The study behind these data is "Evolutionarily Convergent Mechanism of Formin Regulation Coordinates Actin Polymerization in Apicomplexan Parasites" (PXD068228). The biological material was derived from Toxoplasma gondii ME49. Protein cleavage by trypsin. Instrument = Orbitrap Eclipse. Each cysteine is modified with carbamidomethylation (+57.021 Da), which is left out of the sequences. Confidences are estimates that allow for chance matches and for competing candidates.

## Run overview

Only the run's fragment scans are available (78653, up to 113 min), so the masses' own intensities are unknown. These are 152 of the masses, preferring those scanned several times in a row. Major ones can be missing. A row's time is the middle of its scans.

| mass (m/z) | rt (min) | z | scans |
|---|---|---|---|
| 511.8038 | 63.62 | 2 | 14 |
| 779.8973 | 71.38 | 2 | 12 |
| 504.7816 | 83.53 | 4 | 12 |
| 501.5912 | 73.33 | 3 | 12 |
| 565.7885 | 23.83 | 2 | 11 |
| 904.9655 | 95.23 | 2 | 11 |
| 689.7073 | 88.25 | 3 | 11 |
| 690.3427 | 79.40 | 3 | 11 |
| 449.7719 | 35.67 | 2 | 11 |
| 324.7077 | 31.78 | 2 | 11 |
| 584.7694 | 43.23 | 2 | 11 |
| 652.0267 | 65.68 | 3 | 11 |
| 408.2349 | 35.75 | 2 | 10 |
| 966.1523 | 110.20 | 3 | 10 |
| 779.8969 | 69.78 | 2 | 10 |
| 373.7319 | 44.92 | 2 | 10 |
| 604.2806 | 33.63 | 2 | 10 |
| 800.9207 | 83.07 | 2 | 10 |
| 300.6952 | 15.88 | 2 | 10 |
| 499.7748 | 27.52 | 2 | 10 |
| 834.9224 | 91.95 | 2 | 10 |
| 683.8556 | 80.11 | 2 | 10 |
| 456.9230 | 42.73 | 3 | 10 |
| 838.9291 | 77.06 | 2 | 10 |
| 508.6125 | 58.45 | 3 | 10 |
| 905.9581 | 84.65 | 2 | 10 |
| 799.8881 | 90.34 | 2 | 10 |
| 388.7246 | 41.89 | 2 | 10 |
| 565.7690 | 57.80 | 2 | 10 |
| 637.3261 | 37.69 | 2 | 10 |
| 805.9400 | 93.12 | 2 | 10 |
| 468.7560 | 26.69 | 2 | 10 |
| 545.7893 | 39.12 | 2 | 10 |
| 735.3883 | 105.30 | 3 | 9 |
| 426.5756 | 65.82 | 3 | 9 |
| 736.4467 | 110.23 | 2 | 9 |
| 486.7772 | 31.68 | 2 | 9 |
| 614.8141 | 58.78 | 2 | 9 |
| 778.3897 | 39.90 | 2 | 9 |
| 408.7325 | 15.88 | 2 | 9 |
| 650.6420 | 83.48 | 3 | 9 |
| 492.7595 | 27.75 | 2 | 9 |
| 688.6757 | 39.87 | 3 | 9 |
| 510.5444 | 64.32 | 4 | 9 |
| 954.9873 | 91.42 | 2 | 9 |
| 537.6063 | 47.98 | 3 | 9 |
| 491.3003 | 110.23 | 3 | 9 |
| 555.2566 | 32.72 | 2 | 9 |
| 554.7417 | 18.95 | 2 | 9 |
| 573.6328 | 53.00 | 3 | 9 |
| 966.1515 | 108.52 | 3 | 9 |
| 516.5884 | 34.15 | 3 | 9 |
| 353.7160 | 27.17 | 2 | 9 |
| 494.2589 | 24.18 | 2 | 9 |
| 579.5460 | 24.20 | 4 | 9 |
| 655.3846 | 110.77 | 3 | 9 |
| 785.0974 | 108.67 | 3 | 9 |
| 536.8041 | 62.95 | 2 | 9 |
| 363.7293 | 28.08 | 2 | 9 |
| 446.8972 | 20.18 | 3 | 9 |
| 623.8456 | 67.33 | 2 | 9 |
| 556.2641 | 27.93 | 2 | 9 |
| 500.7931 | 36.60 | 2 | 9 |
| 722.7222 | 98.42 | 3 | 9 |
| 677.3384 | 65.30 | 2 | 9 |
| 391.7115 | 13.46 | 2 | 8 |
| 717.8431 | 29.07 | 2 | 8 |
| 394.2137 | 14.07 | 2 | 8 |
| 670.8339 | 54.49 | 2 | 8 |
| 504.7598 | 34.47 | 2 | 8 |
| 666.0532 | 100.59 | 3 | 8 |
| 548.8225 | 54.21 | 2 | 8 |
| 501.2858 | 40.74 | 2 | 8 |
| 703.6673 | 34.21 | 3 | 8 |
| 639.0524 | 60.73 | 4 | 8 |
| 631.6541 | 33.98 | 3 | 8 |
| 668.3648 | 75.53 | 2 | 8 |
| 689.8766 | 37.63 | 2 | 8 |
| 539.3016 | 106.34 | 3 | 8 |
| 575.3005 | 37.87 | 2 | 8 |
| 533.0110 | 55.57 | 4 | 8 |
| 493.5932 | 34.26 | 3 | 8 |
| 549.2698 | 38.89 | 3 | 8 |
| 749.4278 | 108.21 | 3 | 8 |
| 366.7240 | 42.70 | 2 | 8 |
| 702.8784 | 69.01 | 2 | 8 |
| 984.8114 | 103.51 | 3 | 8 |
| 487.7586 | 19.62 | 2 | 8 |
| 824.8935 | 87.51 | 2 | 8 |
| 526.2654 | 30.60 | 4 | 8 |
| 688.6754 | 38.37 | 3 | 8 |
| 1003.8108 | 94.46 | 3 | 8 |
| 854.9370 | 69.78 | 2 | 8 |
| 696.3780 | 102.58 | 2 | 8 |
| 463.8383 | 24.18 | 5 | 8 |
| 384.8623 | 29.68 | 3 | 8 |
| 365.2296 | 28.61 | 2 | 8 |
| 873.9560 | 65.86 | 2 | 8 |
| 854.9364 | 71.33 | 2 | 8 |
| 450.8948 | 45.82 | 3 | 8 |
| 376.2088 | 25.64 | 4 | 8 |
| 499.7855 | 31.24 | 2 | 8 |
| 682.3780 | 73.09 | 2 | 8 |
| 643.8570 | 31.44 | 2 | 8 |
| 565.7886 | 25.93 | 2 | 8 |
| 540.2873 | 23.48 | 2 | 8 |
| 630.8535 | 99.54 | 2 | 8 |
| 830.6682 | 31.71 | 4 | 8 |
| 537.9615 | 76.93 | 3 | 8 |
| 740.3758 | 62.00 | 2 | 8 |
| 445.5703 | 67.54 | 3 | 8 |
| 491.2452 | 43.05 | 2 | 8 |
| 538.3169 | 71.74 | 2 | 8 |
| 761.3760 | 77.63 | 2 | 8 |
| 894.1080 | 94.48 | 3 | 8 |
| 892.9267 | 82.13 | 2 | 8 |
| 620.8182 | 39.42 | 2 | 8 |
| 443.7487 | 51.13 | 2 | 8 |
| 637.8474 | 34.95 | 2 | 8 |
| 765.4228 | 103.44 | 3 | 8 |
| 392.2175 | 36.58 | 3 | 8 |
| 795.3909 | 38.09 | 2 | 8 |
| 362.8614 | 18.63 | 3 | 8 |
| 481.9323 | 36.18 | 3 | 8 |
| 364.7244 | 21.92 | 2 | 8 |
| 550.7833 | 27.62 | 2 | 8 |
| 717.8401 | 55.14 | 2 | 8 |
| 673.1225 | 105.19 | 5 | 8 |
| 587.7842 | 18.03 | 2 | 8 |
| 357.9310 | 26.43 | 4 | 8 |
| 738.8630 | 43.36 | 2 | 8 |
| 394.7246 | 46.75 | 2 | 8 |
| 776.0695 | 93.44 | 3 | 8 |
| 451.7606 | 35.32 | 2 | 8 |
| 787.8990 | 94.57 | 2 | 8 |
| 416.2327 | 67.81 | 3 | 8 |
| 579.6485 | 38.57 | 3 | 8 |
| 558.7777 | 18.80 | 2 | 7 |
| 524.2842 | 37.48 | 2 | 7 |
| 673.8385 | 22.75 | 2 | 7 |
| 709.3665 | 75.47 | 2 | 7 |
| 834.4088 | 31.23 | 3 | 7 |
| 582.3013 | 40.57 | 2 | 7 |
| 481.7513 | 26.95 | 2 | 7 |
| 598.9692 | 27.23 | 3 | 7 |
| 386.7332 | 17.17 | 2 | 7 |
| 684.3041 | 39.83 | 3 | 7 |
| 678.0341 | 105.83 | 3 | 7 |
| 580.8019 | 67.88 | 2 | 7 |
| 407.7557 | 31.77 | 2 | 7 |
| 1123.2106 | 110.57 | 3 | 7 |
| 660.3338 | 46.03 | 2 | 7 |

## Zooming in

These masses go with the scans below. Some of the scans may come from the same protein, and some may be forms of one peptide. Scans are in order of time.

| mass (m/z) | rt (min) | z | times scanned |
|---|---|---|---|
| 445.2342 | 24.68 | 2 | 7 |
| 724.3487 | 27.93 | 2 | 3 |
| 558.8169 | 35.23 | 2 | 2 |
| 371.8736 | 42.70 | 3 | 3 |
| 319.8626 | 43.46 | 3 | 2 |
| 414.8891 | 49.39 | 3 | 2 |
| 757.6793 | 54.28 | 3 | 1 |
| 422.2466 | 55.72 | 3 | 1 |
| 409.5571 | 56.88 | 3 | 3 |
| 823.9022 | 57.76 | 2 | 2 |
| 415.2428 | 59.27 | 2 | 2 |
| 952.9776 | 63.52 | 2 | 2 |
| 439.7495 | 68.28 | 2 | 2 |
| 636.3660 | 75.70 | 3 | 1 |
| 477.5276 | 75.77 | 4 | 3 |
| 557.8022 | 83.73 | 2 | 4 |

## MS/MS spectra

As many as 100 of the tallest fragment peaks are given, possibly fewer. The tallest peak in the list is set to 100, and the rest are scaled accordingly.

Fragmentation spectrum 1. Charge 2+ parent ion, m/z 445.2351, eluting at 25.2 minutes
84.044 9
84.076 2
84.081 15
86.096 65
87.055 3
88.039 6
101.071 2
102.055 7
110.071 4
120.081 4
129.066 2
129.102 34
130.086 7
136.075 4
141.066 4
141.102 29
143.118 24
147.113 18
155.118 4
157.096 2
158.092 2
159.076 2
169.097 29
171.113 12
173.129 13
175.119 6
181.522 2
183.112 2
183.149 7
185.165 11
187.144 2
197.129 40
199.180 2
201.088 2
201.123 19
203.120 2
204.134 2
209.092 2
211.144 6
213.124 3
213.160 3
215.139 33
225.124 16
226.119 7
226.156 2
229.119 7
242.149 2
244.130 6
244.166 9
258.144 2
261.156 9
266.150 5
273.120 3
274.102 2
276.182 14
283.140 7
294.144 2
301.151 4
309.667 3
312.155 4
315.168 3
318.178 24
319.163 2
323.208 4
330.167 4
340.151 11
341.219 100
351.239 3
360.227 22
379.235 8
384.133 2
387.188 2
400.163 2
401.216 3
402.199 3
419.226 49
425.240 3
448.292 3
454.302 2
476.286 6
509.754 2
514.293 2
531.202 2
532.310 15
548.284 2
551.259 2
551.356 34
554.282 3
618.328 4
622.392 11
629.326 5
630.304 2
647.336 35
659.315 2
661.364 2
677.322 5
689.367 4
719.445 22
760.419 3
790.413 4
Labelled peaks: 147.113 is y1, 261.156 is y2, 318.178 is y3, 419.226 is y4, 532.310 is y5, 647.336 is y6, 760.419 is y7, 129.102 is y1-H2O, 130.086 is y1-NH3, 244.130 is y2-NH3, 301.151 is y3-NH3, 401.216 is y4-H2O, 402.199 is y4-NH3, 258.144 is y5-NH3²⁺, 630.304 is y6-NH3, 315.168 is y6-H2O²⁺, 225.124 is b2-H2O, 340.151 is b3-H2O, 554.282 is b5-H2O, 102.055 is a1, 215.139 is a2, 330.167 is a3, 273.120 is internal-TGN, 387.188 is internal-DLTG, 84.044 is imm(E-H2O), 84.081 is imm(K-NH3), 86.096 is imm(L/I), 87.055 is imm(N), 88.039 is imm(D)
Candidates, best first: {"ELDLTGNK": "near certain, 99%"}
From: Leucine rich repeat-containing protein (TGME49_304670, A0A125YYU3)
Likely co-fragmented peptide: VAPAPIPPK, 2+, precursor 445.28. Ions: 171.113 is b2, 244.166 is y2, 341.219 is y3, 454.302 is y4, 551.356 is y5, 622.392 is y6, 719.445 is y7

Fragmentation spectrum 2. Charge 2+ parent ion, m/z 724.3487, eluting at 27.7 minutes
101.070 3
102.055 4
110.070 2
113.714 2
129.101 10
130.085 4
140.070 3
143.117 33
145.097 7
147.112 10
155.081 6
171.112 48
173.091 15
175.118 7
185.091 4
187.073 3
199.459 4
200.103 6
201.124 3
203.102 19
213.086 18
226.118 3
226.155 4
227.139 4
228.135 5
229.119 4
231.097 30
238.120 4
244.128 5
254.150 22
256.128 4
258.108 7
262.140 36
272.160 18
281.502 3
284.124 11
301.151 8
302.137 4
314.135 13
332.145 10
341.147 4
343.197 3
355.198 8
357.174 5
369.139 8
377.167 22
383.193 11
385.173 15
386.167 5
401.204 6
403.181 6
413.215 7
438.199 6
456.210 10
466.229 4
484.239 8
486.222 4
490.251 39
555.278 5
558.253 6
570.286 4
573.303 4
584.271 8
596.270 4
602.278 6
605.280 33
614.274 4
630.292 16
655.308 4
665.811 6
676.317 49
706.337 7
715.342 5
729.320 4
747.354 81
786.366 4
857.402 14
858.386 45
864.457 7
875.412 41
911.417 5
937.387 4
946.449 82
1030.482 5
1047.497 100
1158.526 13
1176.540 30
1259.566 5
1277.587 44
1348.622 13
Labelled peaks: 147.112 is y1, 262.140 is y2, 377.167 is y3, 490.251 is y4, 605.280 is y5, 676.317 is y6, 747.354 is y7, 875.412 is y8, 946.449 is y9, 1047.497 is y10, 1176.540 is y11, 1277.587 is y12, 1348.622 is y13, 171.112 is b2, 272.160 is b3, 401.204 is b4, 129.101 is y1-H2O, 130.085 is y1-NH3, 244.128 is y2-H2O, 857.402 is y8-H2O, 858.386 is y8-NH3, 1158.526 is y11-H2O, 1259.566 is y12-H2O, 630.292 is y12-H2O²⁺, 665.811 is y13-H2O²⁺, 254.150 is b3-H2O, 383.193 is b4-H2O, 484.239 is b5-H2O, 555.278 is b6-H2O, 143.117 is a2, 715.342 is p-H2O²⁺, 145.097 is internal-AT-CO, 155.081 is internal-AT-H2O, 173.091 is internal-AT, 187.073 is internal-AD, 200.103 is internal-AQ, 201.124 is internal-DL-CO, 203.102 is internal-TE-CO, 213.086 is internal-TE-H2O, 229.119 is internal-DL, 231.097 is internal-TE, 258.108 is internal-AAD, 284.124 is internal-ATE-H2O, 301.151 is internal-TAQ, 302.137 is internal-ATE, 314.135 is internal-TET-H2O, 332.145 is internal-TET, 386.167 is internal-QAAD, 403.181 is internal-ATET, 101.070 is imm(Q), 102.055 is imm(E)
Candidates, best first: {"VATETAQAADLDDK": "near certain, 99%"}
From: Leucine rich repeat-containing protein (TGME49_304670, A0A125YYU3)

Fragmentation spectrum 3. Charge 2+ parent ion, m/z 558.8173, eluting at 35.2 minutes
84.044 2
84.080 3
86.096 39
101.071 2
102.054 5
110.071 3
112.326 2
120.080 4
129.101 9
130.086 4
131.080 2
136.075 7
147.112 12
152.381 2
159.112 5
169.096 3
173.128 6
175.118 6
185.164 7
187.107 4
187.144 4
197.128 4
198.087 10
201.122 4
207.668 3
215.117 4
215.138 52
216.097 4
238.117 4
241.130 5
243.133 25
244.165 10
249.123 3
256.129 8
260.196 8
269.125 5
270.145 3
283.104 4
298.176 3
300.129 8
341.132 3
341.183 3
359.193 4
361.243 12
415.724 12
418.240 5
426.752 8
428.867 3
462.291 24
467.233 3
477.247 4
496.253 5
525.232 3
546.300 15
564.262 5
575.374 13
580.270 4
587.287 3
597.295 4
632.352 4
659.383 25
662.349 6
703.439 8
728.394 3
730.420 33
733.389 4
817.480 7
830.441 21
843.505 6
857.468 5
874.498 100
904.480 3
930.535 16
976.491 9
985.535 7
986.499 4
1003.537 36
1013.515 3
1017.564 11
Labelled peaks: 147.112 is y1, 260.196 is y2, 361.243 is y3, 462.291 is y4, 575.374 is y5, 703.439 is y6, 817.480 is y7, 874.498 is y8, 1003.537 is y9, 243.133 is b2, 129.101 is y1-H2O, 130.086 is y1-NH3, 857.468 is y8-NH3, 985.535 is y9-H2O, 525.232 is b5-NH3, 215.138 is a2, 300.129 is internal-GNQ, 84.044 is imm(E-H2O), 84.080 is imm(K-NH3), 86.096 is imm(L/I), 101.071 is imm(Q), 102.054 is imm(E)
Candidates, best first: {"LEGNQITTLK": "near certain, 99%"}
From: Leucine rich repeat-containing protein (TGME49_304670, A0A125YYU3)
Likely co-fragmented peptide: VSSLALQTAAR, 2+, precursor 558.82. Ions: 175.118 is y1, 187.107 is b2, 418.240 is y4, 546.300 is y5, 659.383 is y6, 730.420 is y7, 843.505 is y8, 930.535 is y9, 1017.564 is y10

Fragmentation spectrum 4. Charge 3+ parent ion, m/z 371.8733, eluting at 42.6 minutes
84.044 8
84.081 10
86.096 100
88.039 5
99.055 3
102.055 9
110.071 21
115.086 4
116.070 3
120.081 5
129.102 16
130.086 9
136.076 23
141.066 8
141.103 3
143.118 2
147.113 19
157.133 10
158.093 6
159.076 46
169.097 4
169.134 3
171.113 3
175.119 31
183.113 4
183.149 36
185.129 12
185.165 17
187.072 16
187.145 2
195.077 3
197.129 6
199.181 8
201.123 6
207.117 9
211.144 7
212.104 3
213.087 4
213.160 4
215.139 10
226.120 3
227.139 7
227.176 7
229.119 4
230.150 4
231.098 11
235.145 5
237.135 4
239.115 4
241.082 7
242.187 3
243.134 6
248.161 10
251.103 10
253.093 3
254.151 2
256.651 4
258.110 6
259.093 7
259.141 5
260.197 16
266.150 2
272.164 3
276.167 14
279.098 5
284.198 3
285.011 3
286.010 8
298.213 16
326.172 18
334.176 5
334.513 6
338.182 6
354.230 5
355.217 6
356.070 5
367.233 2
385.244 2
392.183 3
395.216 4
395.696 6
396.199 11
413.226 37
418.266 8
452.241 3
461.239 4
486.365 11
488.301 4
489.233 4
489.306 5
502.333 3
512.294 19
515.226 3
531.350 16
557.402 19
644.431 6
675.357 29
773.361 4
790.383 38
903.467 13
Labelled peaks: 175.119 is y1, 276.167 is y2, 413.226 is y3, 207.117 is y3²⁺, 512.294 is y4, 256.651 is y4²⁺, 675.357 is y5, 338.182 is y5²⁺, 790.383 is y6, 395.696 is y6²⁺, 903.467 is y7, 452.241 is y7²⁺, 334.176 is y8³⁺, 211.144 is b2, 158.093 is y1-NH3, 259.141 is y2-NH3, 395.216 is y3-H2O, 396.199 is y3-NH3, 773.361 is y6-NH3, 183.149 is a2, 201.123 is internal-LD-CO, 229.119 is internal-LD, 237.135 is internal-VH, 239.115 is internal-HT, 251.103 is internal-DY-CO, 279.098 is internal-DY, 326.172 is internal-PLD, 392.183 is internal-LDY, 489.233 is internal-PLDY, 515.226 is internal-DYVH, 86.096 is imm(L/I), 88.039 is imm(D), 110.071 is imm(H), 136.076 is imm(Y), 334.513 is y8³⁺ 13C
Candidates, best first: {"LPLDYVHTR": "near certain, 99%"}
From: Leucine rich repeat-containing protein (TGME49_304670, A0A125YYU3)

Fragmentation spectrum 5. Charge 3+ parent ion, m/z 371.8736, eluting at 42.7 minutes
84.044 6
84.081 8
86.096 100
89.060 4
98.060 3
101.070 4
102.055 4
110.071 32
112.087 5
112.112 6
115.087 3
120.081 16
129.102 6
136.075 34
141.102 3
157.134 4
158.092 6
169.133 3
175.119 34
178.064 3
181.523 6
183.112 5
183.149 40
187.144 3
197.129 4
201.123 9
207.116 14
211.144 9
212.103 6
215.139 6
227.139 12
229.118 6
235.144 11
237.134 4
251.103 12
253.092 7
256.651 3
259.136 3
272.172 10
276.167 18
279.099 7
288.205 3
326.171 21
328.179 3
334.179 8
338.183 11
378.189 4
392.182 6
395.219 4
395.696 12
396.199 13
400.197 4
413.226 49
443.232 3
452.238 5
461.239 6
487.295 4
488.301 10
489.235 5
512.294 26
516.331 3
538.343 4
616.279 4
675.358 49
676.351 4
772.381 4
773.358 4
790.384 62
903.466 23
Same precursor as scan 4 and at about the same time. Recurring here: that scan's y4²⁺, y5, y5²⁺, y6, y6²⁺, y7, y7²⁺ and y8³⁺.
Labelled peaks: 175.119 is y1, 276.167 is y2, 413.226 is y3, 207.116 is y3²⁺, 512.294 is y4, 256.651 is y4²⁺, 675.358 is y5, 338.183 is y5²⁺, 790.384 is y6, 395.696 is y6²⁺, 903.466 is y7, 452.238 is y7²⁺, 334.179 is y8³⁺, 211.144 is b2, 158.092 is y1-NH3, 395.219 is y3-H2O, 396.199 is y3-NH3, 772.381 is y6-H2O, 773.358 is y6-NH3, 443.232 is y7-H2O²⁺, 183.149 is a2, 201.123 is internal-LD-CO, 229.118 is internal-LD, 237.134 is internal-VH, 251.103 is internal-DY-CO, 279.099 is internal-DY, 326.171 is internal-PLD, 392.182 is internal-LDY, 400.197 is internal-YVH, 489.235 is internal-PLDY, 86.096 is imm(L/I), 110.071 is imm(H), 112.087 is imm(R-NH3), 136.075 is imm(Y)
Candidates, best first: {"LPLDYVHTR": "near certain, 99%"}
From: Leucine rich repeat-containing protein (TGME49_304670, A0A125YYU3)

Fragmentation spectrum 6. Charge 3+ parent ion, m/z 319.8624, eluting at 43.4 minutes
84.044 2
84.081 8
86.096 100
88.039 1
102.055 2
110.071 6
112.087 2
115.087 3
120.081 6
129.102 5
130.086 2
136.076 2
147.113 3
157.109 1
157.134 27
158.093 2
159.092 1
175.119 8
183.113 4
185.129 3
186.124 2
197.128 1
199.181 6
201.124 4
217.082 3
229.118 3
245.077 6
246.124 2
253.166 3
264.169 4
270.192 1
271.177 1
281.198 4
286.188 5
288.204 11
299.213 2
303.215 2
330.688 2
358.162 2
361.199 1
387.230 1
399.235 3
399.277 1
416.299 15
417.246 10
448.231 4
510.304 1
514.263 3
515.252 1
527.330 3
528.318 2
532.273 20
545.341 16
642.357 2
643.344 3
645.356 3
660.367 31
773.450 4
Labelled peaks: 147.113 is y1, 303.215 is y2, 416.299 is y3, 545.341 is y4, 660.367 is y5, 330.688 is y5²⁺, 773.450 is y6, 387.230 is y6²⁺, 185.129 is b2, 129.102 is y1-H2O, 130.086 is y1-NH3, 286.188 is y2-NH3, 527.330 is y4-H2O, 528.318 is y4-NH3, 264.169 is y4-H2O²⁺, 642.357 is y5-H2O, 643.344 is y5-NH3, 157.134 is a2, 201.124 is internal-LD-CO, 217.082 is internal-DE-CO, 229.118 is internal-LD, 245.077 is internal-DE, 270.192 is internal-LR, 358.162 is internal-LDE, 399.235 is internal-ELR, 514.263 is internal-DELR, 84.044 is imm(E-H2O), 84.081 is imm(K-NH3), 86.096 is imm(L/I), 88.039 is imm(D), 102.055 is imm(E), 112.087 is imm(R-NH3)
Candidates, best first: {"ALLDELRK": "near certain, 99%"}
From: Leucine rich repeat-containing protein (TGME49_304670, A0A125YYU3)

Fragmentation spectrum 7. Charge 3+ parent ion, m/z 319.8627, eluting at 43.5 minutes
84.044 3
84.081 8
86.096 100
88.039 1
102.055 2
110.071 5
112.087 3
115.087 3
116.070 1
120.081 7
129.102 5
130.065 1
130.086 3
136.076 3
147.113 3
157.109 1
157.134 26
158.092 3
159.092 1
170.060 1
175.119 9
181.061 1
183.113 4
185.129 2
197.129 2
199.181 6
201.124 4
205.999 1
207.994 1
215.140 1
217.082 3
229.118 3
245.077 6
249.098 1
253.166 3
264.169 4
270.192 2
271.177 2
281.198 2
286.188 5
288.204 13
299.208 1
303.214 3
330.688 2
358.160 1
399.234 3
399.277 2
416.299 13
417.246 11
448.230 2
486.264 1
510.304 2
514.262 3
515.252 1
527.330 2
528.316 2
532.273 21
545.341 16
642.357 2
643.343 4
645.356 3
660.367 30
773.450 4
The same precursor as scan 6 and at about the same time. Recurring here: that scan's b2, y1, y2, y3, y4, y5, y5²⁺ and y6.
Labelled peaks: 147.113 is y1, 303.214 is y2, 416.299 is y3, 545.341 is y4, 660.367 is y5, 330.688 is y5²⁺, 773.450 is y6, 185.129 is b2, 129.102 is y1-H2O, 130.086 is y1-NH3, 286.188 is y2-NH3, 527.330 is y4-H2O, 528.316 is y4-NH3, 264.169 is y4-H2O²⁺, 642.357 is y5-H2O, 643.343 is y5-NH3, 157.134 is a2, 201.124 is internal-LD-CO, 217.082 is internal-DE-CO, 229.118 is internal-LD, 245.077 is internal-DE, 270.192 is internal-LR, 358.160 is internal-LDE, 399.234 is internal-ELR, 514.262 is internal-DELR, 84.044 is imm(E-H2O), 84.081 is imm(K-NH3), 86.096 is imm(L/I), 88.039 is imm(D), 102.055 is imm(E), 112.087 is imm(R-NH3)
Candidates, best first: {"ALLDELRK": "near certain, 99%"}
From: Leucine rich repeat-containing protein (TGME49_304670, A0A125YYU3)

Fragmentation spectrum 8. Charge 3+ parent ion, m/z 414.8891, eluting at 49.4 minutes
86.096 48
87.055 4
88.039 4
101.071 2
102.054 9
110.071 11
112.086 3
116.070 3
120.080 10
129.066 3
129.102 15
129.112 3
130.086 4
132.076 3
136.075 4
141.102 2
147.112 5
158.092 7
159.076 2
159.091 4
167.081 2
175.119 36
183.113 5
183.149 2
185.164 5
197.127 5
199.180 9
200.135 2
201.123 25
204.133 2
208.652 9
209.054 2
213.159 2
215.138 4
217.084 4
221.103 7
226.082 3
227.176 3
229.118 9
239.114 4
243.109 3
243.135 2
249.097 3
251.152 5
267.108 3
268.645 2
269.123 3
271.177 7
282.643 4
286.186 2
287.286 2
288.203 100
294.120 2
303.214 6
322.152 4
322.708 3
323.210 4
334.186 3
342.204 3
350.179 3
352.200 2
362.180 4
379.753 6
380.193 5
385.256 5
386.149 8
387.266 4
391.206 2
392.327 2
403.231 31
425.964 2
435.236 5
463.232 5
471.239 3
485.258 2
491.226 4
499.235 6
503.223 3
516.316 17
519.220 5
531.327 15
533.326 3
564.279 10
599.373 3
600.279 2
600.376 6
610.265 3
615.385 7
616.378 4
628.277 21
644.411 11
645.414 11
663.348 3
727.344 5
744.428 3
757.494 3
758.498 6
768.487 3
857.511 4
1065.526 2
Labelled peaks: 175.119 is y1, 288.203 is y2, 403.231 is y3, 516.316 is y4, 615.385 is y5, 744.428 is y6, 857.511 is y7, 386.149 is b3, 499.235 is b4, 628.277 is b5, 727.344 is b6, 158.092 is y1-NH3, 271.177 is y2-NH3, 322.152 is b3-CH4SO, 435.236 is b4-CH4SO, 564.279 is b5-CH4SO, 610.265 is b5-H2O, 663.348 is b6-CH4SO, 471.239 is a4, 600.279 is a5, 185.164 is internal-VI-CO, 201.123 is internal-EV-CO, 213.159 is internal-VI, 215.138 is internal-LE-CO, 221.103 is internal-TH-H2O, 229.118 is internal-EV, 239.114 is internal-TH, 243.135 is internal-LE, 251.152 is internal-HL, 334.186 is internal-THL-H2O, 342.204 is internal-LEV, 352.200 is internal-THL, 362.180 is internal-HLE-H2O, 380.193 is internal-HLE, 86.096 is imm(L/I), 88.039 is imm(D), 102.054 is imm(E), 110.071 is imm(H), 112.086 is imm(R-NH3), 129.112 is imm(R)
Candidates, best first: {"M[Oxidation]THLEVIDIR": "near certain, 99%"}
From: Leucine rich repeat-containing protein (TGME49_304670, A0A125YYU3)

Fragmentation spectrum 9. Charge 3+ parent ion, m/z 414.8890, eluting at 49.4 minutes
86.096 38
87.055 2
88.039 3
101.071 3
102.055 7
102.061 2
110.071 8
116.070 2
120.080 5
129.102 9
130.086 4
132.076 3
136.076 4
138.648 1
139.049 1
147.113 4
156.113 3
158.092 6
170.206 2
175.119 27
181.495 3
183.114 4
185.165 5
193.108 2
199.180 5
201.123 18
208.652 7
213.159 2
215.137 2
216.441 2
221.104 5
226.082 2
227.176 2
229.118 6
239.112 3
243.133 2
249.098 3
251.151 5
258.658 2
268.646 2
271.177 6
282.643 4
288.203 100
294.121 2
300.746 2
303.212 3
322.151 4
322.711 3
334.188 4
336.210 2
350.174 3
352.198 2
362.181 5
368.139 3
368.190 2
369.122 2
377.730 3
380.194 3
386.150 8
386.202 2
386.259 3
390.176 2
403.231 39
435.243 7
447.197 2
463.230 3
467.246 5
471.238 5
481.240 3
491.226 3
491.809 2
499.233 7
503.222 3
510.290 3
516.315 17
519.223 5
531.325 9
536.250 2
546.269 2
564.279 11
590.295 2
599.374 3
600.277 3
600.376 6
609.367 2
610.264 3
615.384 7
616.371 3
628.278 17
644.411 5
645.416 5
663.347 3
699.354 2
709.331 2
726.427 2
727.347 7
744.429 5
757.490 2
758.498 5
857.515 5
The same precursor as scan 8 and at about the same time. Recurring here: scan 8's b6, y1, y2, y3, y4, y5, y6 and y7.
Labelled peaks: 175.119 is y1, 288.203 is y2, 403.231 is y3, 516.315 is y4, 615.384 is y5, 744.429 is y6, 857.515 is y7, 386.150 is b3, 499.233 is b4, 628.278 is b5, 727.347 is b6, 158.092 is y1-NH3, 271.177 is y2-NH3, 386.202 is y3-NH3, 322.151 is b3-CH4SO, 368.139 is b3-H2O, 564.279 is b5-CH4SO, 610.264 is b5-H2O, 663.347 is b6-CH4SO, 709.331 is b6-H2O, 471.238 is a4, 699.354 is a6, 185.165 is internal-VI-CO, 201.123 is internal-EV-CO, 213.159 is internal-VI, 221.104 is internal-TH-H2O, 229.118 is internal-EV, 239.112 is internal-TH, 243.133 is internal-LE, 251.151 is internal-HL, 334.188 is internal-THL-H2O, 352.198 is internal-THL, 362.181 is internal-HLE-H2O, 380.194 is internal-HLE, 481.240 is internal-THLE, 86.096 is imm(L/I), 88.039 is imm(D), 102.055 is imm(E), 110.071 is imm(H)
Candidates, best first: {"M[Oxidation]THLEVIDIR": "near certain, 99%"}
From: Leucine rich repeat-containing protein (TGME49_304670, A0A125YYU3)

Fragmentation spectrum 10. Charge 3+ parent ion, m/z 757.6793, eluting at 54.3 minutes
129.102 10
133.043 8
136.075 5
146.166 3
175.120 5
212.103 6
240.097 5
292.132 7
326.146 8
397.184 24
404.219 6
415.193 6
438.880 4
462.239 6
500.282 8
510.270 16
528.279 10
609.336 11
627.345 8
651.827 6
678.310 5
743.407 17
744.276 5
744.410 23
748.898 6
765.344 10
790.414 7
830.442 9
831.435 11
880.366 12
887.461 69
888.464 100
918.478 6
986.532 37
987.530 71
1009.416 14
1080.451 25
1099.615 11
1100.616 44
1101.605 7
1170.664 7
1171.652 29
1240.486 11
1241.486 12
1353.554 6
Labelled peaks: 462.239 is y3, 678.310 is y5, 765.344 is y6, 880.366 is y7, 1009.416 is y8, 1080.451 is y9, 1240.486 is y10, 1353.554 is y11, 627.345 is b5, 790.414 is b6, 918.478 is b7, 129.102 is y1-H2O, 609.336 is b5-H2O, 133.043 is imm(C(cam)), 136.075 is imm(Y), 1241.486 is y10 13C
Candidates, best first: {"LKEQQYQLCAEDSTDWEK": "near certain, 99%"}
From: Leucine rich repeat-containing protein (TGME49_304670, A0A125YYU3)

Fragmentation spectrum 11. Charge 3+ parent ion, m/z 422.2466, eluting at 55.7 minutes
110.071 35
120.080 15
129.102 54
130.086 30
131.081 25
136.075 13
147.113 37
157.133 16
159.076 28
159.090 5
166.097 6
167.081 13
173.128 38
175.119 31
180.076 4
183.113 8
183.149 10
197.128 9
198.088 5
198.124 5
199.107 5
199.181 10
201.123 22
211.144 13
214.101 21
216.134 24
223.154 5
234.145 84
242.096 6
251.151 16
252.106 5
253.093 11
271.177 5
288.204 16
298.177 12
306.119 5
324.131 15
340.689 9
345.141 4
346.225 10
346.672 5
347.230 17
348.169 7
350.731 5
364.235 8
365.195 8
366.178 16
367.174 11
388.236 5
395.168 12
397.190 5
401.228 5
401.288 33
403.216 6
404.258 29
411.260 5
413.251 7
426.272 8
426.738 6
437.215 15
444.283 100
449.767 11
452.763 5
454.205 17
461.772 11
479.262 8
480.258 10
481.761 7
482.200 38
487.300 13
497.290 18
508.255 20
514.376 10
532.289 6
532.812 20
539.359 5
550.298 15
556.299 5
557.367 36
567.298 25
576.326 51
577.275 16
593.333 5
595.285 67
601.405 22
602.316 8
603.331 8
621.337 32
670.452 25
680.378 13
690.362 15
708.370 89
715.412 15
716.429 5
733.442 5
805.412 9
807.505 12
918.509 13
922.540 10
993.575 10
Labelled peaks: 147.113 is y1, 234.145 is y2, 347.230 is y3, 444.283 is y4, 557.367 is y5, 670.452 is y6, 807.505 is y7, 404.258 is y7²⁺, 922.540 is y8, 461.772 is y8²⁺, 993.575 is y9, 497.290 is y9²⁺, 532.812 is y10²⁺, 576.326 is y11²⁺, 201.123 is b2, 595.285 is b6, 708.370 is b7, 918.509 is b9, 129.102 is y1-H2O, 130.086 is y1-NH3, 216.134 is y2-H2O, 426.272 is y4-H2O, 539.359 is y5-H2O, 452.763 is y8-H2O²⁺, 183.113 is b2-H2O, 577.275 is b6-H2O, 690.362 is b7-H2O, 173.128 is a2, 680.378 is a7, 131.081 is internal-SA-CO, 159.076 is internal-SA, 183.149 is internal-LP-CO, 211.144 is internal-LP, 223.154 is internal-HL-CO, 251.151 is internal-HL, 253.093 is internal-DH, 298.177 is internal-PLS, 324.131 is internal-ADH, 345.141 is internal-SAAD, 364.235 is internal-HLL, 366.178 is internal-DHL, 395.168 is internal-AADH, 411.260 is internal-LPLS, 437.215 is internal-ADHL, 479.262 is internal-DHLL, 110.071 is imm(H)
Candidates, best first: {"ISAADHLLPLSK": "near certain, 99%"}
From: Leucine rich repeat-containing protein (TGME49_304670, A0A125YYU3)

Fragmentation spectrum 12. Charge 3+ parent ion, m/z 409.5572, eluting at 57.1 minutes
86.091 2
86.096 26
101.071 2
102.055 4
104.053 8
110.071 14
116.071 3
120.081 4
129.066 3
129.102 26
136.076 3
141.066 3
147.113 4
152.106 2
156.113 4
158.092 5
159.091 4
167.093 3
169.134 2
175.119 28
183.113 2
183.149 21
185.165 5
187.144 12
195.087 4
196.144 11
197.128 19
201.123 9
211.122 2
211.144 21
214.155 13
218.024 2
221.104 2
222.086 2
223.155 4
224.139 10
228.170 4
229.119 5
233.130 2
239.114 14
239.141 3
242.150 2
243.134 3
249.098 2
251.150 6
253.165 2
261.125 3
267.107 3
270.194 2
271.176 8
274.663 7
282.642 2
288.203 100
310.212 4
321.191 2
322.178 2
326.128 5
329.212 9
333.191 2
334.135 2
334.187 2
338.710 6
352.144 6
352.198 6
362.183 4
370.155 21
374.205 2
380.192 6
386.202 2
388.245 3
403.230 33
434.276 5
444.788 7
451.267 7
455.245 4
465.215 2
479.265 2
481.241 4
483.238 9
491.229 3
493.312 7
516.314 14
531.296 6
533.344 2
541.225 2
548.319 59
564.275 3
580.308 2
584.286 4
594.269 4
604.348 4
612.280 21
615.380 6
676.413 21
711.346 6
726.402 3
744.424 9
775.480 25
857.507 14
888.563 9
Compared with scan 9, this peptide measures about 16.00 Da lighter. The peaks in common include scan 9's y1, y2, y3, y4, y5, y6 and y7. Shifted by that mass: scan 9's b3 to 370.155, b4 to 483.238, b5 to 612.280, b6 to 711.346.
Labelled peaks: 175.119 is y1, 288.203 is y2, 403.230 is y3, 516.314 is y4, 615.380 is y5, 744.424 is y6, 857.507 is y7, 370.155 is b3, 483.238 is b4, 612.280 is b5, 711.346 is b6, 158.092 is y1-NH3, 270.194 is y2-H2O, 271.176 is y2-NH3, 386.202 is y3-NH3, 352.144 is b3-H2O, 594.269 is b5-H2O, 455.245 is a4, 584.286 is a5, 201.123 is internal-EV-CO, 221.104 is internal-TH-H2O, 223.155 is internal-HL-CO, 229.119 is internal-EV, 239.114 is internal-TH, 243.134 is internal-LE, 251.150 is internal-HL, 334.187 is internal-THL-H2O, 352.198 is internal-THL, 362.183 is internal-HLE-H2O, 380.192 is internal-HLE, 481.241 is internal-THLE, 86.096 is imm(L/I), 102.055 is imm(E), 104.053 is imm(M), 110.071 is imm(H)
Candidates, best first: {"MTHLEVIDIR": "near certain, 99%"}
From: Leucine rich repeat-containing protein (TGME49_304670, A0A125YYU3)

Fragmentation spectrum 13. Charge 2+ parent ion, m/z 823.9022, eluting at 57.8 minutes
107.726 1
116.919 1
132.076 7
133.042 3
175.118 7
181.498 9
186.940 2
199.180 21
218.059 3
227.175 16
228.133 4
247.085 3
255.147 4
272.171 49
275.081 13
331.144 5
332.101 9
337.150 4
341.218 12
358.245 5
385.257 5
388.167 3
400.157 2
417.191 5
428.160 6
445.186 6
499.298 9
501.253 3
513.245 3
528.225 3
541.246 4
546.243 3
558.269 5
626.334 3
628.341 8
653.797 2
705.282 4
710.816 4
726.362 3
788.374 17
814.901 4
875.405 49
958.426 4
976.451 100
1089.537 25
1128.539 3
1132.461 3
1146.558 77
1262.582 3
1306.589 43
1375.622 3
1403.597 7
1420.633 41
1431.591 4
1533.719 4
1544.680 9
Labelled peaks: 175.118 is y1, 272.171 is y2, 385.257 is y3, 499.298 is y4, 628.341 is y5, 788.374 is y6, 875.405 is y7, 976.451 is y8, 1089.537 is y9, 1146.558 is y10, 1306.589 is y11, 653.797 is y11²⁺, 1420.633 is y12, 710.816 is y12²⁺, 1533.719 is y13, 227.175 is b2, 341.218 is b3, 501.253 is b4, 558.269 is b5, 1375.622 is b12, 255.147 is y2-NH3, 1128.539 is y10-H2O, 1403.597 is y12-NH3, 541.246 is b5-NH3, 199.180 is a2, 814.901 is p-H2O²⁺, 218.059 is internal-CG, 228.133 is internal-LN, 247.085 is internal-NC-CO, 275.081 is internal-NC, 331.144 is internal-CGL, 332.101 is internal-NCG, 388.167 is internal-LNC, 445.186 is internal-LNCG, 133.042 is imm(C(cam))
Candidates, best first: {"ILNCGLTSCENIPR": "near certain, 99%"}
From: Leucine rich repeat-containing protein (TGME49_304670, A0A125YYU3)

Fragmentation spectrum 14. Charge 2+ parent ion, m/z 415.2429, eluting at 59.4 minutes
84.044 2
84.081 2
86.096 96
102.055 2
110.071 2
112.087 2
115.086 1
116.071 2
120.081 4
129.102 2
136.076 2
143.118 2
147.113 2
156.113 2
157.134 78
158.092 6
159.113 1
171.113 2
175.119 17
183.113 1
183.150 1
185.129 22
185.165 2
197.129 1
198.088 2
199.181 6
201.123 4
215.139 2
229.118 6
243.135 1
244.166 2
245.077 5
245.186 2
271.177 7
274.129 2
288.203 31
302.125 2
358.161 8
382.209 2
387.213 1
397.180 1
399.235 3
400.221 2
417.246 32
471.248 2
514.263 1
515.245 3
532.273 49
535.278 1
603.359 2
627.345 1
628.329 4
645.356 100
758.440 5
Relative to scan 6, the neutral mass is about 128.09 Da lighter. Shared peaks include that scan's b2. Shifted by that mass: that scan's y2 to 175.119 (y1 here), y3 to 288.203 (y2 here), y4 to 417.246 (y3 here), y5 to 532.273 (y4 here), y6 to 645.356 (y5 here).
Labelled peaks: 175.119 is y1, 288.203 is y2, 417.246 is y3, 532.273 is y4, 645.356 is y5, 758.440 is y6, 185.129 is b2, 158.092 is y1-NH3, 271.177 is y2-NH3, 399.235 is y3-H2O, 400.221 is y3-NH3, 514.263 is y4-H2O, 515.245 is y4-NH3, 627.345 is y5-H2O, 628.329 is y5-NH3, 157.134 is a2, 201.123 is internal-LD-CO, 215.139 is internal-EL-CO, 229.118 is internal-LD, 243.135 is internal-EL, 245.077 is internal-DE, 358.161 is internal-LDE, 471.248 is internal-LLDE, 84.044 is imm(E-H2O), 86.096 is imm(L/I), 102.055 is imm(E), 112.087 is imm(R-NH3)
Candidates, best first: {"ALLDELR": "near certain, 99%"}
From: Leucine rich repeat-containing protein (TGME49_304670, A0A125YYU3)

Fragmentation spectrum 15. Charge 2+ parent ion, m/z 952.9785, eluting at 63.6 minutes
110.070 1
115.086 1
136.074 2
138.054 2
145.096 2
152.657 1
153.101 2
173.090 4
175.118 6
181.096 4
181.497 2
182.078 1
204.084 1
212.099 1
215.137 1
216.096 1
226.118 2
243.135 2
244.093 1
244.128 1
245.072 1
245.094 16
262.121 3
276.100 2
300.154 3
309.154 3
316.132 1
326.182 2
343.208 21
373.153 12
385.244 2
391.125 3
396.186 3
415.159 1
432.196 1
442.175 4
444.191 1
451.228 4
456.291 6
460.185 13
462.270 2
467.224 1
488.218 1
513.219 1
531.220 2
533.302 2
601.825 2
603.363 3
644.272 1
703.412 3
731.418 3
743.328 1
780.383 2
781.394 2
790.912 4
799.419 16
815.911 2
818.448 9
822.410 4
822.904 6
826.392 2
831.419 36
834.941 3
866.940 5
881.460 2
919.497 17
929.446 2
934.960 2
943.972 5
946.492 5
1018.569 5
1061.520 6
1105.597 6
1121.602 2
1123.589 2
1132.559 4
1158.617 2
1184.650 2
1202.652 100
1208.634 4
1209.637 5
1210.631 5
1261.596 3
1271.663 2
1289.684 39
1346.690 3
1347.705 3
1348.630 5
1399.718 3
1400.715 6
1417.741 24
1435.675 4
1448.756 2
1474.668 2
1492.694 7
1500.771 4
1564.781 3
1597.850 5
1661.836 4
Labelled peaks: 175.118 is y1, 343.208 is y3, 456.291 is y4, 603.363 is y5, 731.418 is y6, 818.448 is y7, 919.497 is y8, 1018.569 is y9, 1105.597 is y10, 1202.652 is y11, 601.825 is y11²⁺, 1289.684 is y12, 1417.741 is y13, 1564.781 is y14, 1661.836 is y15, 831.419 is y15²⁺, 866.940 is y16²⁺, 173.090 is b2, 244.128 is b3, 488.218 is b5, 326.182 is y3-NH3, 1184.650 is y11-H2O, 1271.663 is y12-H2O, 1399.718 is y13-H2O, 1400.715 is y13-NH3, 1500.771 is y14-CH4SO, 799.419 is y15-CH4SO²⁺, 822.410 is y15-H2O²⁺, 822.904 is y15-NH3²⁺, 834.941 is y16-CH4SO²⁺, 226.118 is b3-H2O, 145.096 is a2, 943.972 is p-H2O²⁺, 216.096 is internal-QS, 245.094 is internal-PM[Oxidation], 276.100 is internal-M[Oxidation]Q, 316.132 is internal-APM[Oxidation], 373.153 is internal-PM[Oxidation]Q, 444.191 is internal-APM[Oxidation]Q, 460.185 is internal-PM[Oxidation]QS, 644.272 is internal-PM[Oxidation]QSPS
Candidates, best first: {"TAAPM[Oxidation]QSPSVTSQFLPAR": "near certain, 99%"}
From: Leucine rich repeat-containing protein (TGME49_304670, A0A125YYU3)

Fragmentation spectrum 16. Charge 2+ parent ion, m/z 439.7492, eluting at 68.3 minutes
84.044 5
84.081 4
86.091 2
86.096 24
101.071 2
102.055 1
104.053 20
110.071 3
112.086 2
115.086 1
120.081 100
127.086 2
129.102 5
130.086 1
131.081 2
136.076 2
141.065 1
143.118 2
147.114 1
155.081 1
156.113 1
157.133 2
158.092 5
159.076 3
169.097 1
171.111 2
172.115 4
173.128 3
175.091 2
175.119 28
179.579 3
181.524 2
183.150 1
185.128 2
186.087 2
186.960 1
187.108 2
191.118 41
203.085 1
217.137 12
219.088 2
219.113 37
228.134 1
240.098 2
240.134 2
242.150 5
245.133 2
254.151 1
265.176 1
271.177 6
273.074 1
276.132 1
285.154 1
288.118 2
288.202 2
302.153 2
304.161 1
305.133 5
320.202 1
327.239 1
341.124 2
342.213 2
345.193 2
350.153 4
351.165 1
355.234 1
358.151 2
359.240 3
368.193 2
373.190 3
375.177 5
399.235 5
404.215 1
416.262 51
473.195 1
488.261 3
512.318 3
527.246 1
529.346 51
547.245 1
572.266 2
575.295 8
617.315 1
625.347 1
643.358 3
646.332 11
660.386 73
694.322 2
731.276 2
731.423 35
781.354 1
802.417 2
Labelled peaks: 175.119 is y1, 288.202 is y2, 359.240 is y3, 416.262 is y4, 529.346 is y5, 265.176 is y5²⁺, 660.386 is y6, 731.423 is y7, 219.113 is b2, 350.153 is b3, 158.092 is y1-NH3, 271.177 is y2-NH3, 342.213 is y3-NH3, 399.235 is y4-NH3, 512.318 is y5-NH3, 643.358 is y6-NH3, 191.118 is a2, 143.118 is internal-LG-CO, 157.133 is internal-AL-CO, 171.111 is internal-LG, 175.091 is internal-AM-CO, 185.128 is internal-AL, 203.085 is internal-AM, 217.137 is internal-ML-CO, 242.150 is internal-LGA, 245.133 is internal-ML, 302.153 is internal-MLG, 355.234 is internal-LGAL, 373.190 is internal-AMLG, 86.096 is imm(L/I), 104.053 is imm(M), 112.086 is imm(R-NH3), 120.081 is imm(F)
Candidates, best first: {"FAMLGALR": "near certain, 99%"}
From: Leucine rich repeat-containing protein (TGME49_304670, A0A125YYU3)

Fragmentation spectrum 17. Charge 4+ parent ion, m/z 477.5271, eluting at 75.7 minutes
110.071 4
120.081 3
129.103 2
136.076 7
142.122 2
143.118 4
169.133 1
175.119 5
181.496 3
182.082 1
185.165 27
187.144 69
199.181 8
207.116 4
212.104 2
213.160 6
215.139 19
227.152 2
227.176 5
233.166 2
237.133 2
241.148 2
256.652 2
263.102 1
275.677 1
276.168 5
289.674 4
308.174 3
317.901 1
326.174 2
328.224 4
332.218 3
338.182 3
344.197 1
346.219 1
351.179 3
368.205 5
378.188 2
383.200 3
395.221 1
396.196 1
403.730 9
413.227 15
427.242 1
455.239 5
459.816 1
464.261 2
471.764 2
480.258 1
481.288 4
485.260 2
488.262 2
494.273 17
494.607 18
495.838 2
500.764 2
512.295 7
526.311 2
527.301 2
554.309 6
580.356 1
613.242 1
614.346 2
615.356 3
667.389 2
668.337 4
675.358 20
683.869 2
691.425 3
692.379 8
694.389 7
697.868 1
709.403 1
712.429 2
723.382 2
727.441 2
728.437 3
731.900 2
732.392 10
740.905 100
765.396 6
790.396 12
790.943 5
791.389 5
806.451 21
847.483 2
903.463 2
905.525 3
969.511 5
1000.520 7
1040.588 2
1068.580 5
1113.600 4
Against scan 5, the neutral mass is about 793.48 Da heavier. Shared peaks include scan 5's y2, y3, y3²⁺, y4, y4²⁺, y5, y5²⁺ and y7.
Labelled peaks: 175.119 is y1, 276.168 is y2, 413.227 is y3, 207.116 is y3²⁺, 512.295 is y4, 256.652 is y4²⁺, 675.358 is y5, 338.182 is y5²⁺, 903.463 is y7, 1000.520 is y8, 500.764 is y8²⁺, 1113.600 is y9, 692.379 is y11²⁺, 740.905 is y12²⁺, 494.273 is y12³⁺, 527.301 is y13³⁺, 215.139 is b2, 328.224 is b3, 396.196 is y3-NH3, 683.869 is y11-NH3²⁺, 731.900 is y12-H2O²⁺, 732.392 is y12-NH3²⁺, 187.144 is a2, 185.165 is internal-LV-CO, 199.181 is internal-LL-CO, 212.104 is internal-PN, 213.160 is internal-LV, 227.176 is internal-LL, 237.133 is internal-VH, 368.205 is internal-PNR, 481.288 is internal-PNRL, 691.425 is internal-PNRLPL, 110.071 is imm(H), 136.076 is imm(Y), 494.607 is y12³⁺ 13C
Candidates, best first: {"TLLVPNRLPLDYVHTR": "near certain, 99%"}
From: Leucine rich repeat-containing protein (TGME49_304670, A0A125YYU3)

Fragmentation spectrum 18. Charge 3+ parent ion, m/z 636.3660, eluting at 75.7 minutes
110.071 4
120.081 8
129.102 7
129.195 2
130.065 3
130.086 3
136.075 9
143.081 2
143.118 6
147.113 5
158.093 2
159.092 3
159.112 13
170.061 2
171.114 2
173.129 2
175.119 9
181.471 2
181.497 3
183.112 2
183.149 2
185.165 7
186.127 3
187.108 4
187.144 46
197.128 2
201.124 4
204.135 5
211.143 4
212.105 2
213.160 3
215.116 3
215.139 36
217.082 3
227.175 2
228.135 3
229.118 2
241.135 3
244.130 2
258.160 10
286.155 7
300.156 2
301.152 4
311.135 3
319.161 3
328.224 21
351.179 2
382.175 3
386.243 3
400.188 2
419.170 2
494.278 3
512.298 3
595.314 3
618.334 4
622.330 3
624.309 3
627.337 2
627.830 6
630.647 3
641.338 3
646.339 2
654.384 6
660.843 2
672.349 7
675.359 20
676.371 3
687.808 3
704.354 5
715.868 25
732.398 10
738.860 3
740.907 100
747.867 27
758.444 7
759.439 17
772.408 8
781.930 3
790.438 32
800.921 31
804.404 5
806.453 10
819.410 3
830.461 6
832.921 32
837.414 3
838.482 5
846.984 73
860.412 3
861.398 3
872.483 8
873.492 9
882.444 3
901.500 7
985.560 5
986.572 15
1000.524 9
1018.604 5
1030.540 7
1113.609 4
Same neutral mass as scan 17, at another charge and at about the same time. Shared peaks include scan 17's b2, b3, y1, y4, y5, y8, y9 and y12²⁺.
Labelled peaks: 175.119 is y1, 512.298 is y4, 675.359 is y5, 1000.524 is y8, 1113.609 is y9, 740.907 is y12²⁺, 790.438 is y13²⁺, 846.984 is y14²⁺, 215.139 is b2, 328.224 is b3, 158.093 is y1-NH3, 258.160 is y2-H2O, 732.398 is y12-NH3²⁺, 781.930 is y13-NH3²⁺, 197.128 is b2-H2O, 187.144 is a2, 183.149 is internal-LP-CO, 185.165 is internal-LV-CO, 201.124 is internal-LD-CO, 211.143 is internal-LP, 212.105 is internal-PN, 213.160 is internal-LV, 227.175 is internal-LL, 229.118 is internal-LD, 110.071 is imm(H), 136.075 is imm(Y)
Candidates, best first: {"TLLVPNRLPLDYVHTR": "near certain, 99%"}
From: Leucine rich repeat-containing protein (TGME49_304670, A0A125YYU3)
Likely co-fragmented peptide: AAVEAALDALAEK, 2+, precursor 636.34. Ions: 143.081 is b2, 147.113 is y1, 646.339 is y6, 830.461 is y8, 901.500 is y9, 1030.540 is y10

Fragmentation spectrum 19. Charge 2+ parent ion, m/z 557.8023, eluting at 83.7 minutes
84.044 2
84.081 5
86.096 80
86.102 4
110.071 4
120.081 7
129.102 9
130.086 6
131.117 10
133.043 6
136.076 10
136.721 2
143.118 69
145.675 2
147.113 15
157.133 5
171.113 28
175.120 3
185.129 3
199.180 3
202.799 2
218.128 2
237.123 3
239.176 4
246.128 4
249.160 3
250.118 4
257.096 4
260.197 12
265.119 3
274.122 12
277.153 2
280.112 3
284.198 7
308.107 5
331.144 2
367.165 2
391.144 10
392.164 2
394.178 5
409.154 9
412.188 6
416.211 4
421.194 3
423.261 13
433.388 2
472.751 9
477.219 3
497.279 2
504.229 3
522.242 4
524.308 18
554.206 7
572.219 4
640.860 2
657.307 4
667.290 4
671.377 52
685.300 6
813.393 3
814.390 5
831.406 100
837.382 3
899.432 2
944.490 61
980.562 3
Labelled peaks: 147.113 is y1, 260.197 is y2, 423.261 is y3, 524.308 is y4, 671.377 is y5, 831.406 is y6, 416.211 is y6²⁺, 944.490 is y7, 472.751 is y7²⁺, 171.113 is b2, 284.198 is b3, 129.102 is y1-H2O, 130.086 is y1-NH3, 813.393 is y6-H2O, 143.118 is a2, 237.123 is internal-TY-CO, 246.128 is internal-LC-CO, 249.160 is internal-YL-CO, 265.119 is internal-TY, 274.122 is internal-LC, 277.153 is internal-YL, 280.112 is internal-CF-CO, 308.107 is internal-CF, 391.144 is internal-CFT-H2O, 394.178 is internal-FTY-H2O, 409.154 is internal-CFT, 412.188 is internal-FTY, 522.242 is internal-LCFT, 572.219 is internal-CFTY, 84.081 is imm(K-NH3), 86.096 is imm(L/I), 120.081 is imm(F), 133.043 is imm(C(cam)), 136.076 is imm(Y)
Candidates, best first: {"GLLCFTYLK": "near certain, 99%"}
From: Leucine rich repeat-containing protein (TGME49_304670, A0A125YYU3)

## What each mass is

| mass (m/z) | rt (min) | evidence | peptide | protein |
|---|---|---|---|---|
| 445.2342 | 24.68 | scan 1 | ELDLTGNK | Leucine rich repeat-containing protein (A0A125YYU3) |
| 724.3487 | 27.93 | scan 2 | VATETAQAADLDDK | Leucine rich repeat-containing protein (A0A125YYU3) |
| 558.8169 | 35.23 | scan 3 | LEGNQITTLK | Leucine rich repeat-containing protein (A0A125YYU3) |
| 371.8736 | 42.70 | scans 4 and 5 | LPLDYVHTR | Leucine rich repeat-containing protein (A0A125YYU3) |
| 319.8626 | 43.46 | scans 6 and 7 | ALLDELRK | Leucine rich repeat-containing protein (A0A125YYU3) |
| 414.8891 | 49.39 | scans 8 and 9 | M[Oxidation]THLEVIDIR | Leucine rich repeat-containing protein (A0A125YYU3) |
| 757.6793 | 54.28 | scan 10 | LKEQQYQLCAEDSTDWEK | Leucine rich repeat-containing protein (A0A125YYU3) |
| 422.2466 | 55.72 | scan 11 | ISAADHLLPLSK | Leucine rich repeat-containing protein (A0A125YYU3) |
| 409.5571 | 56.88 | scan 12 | MTHLEVIDIR | Leucine rich repeat-containing protein (A0A125YYU3) |
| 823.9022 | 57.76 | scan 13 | ILNCGLTSCENIPR | Leucine rich repeat-containing protein (A0A125YYU3) |
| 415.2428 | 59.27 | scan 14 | ALLDELR | Leucine rich repeat-containing protein (A0A125YYU3) |
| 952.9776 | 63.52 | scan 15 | TAAPM[Oxidation]QSPSVTSQFLPAR | Leucine rich repeat-containing protein (A0A125YYU3) |
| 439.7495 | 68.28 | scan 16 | FAMLGALR | Leucine rich repeat-containing protein (A0A125YYU3) |
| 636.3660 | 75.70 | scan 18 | TLLVPNRLPLDYVHTR | Leucine rich repeat-containing protein (A0A125YYU3) |
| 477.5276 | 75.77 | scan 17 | TLLVPNRLPLDYVHTR | Leucine rich repeat-containing protein (A0A125YYU3) |
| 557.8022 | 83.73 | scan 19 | GLLCFTYLK | Leucine rich repeat-containing protein (A0A125YYU3) |

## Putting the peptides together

- Scans 1, 2, 3, 4, 5, 6, 7, 8, 9, 10, 11, 12, 13, 14, 15, 16, 17, 18 and 19: 14 peptides of Leucine rich repeat-containing protein (TGME49_304670, A0A125YYU3). These scans cover residues 21-38, 54-67, 87-102, 113-138, 199-212, 218-225, 231-239, 243-252, 294-315 and 326-333 of its 338 residues.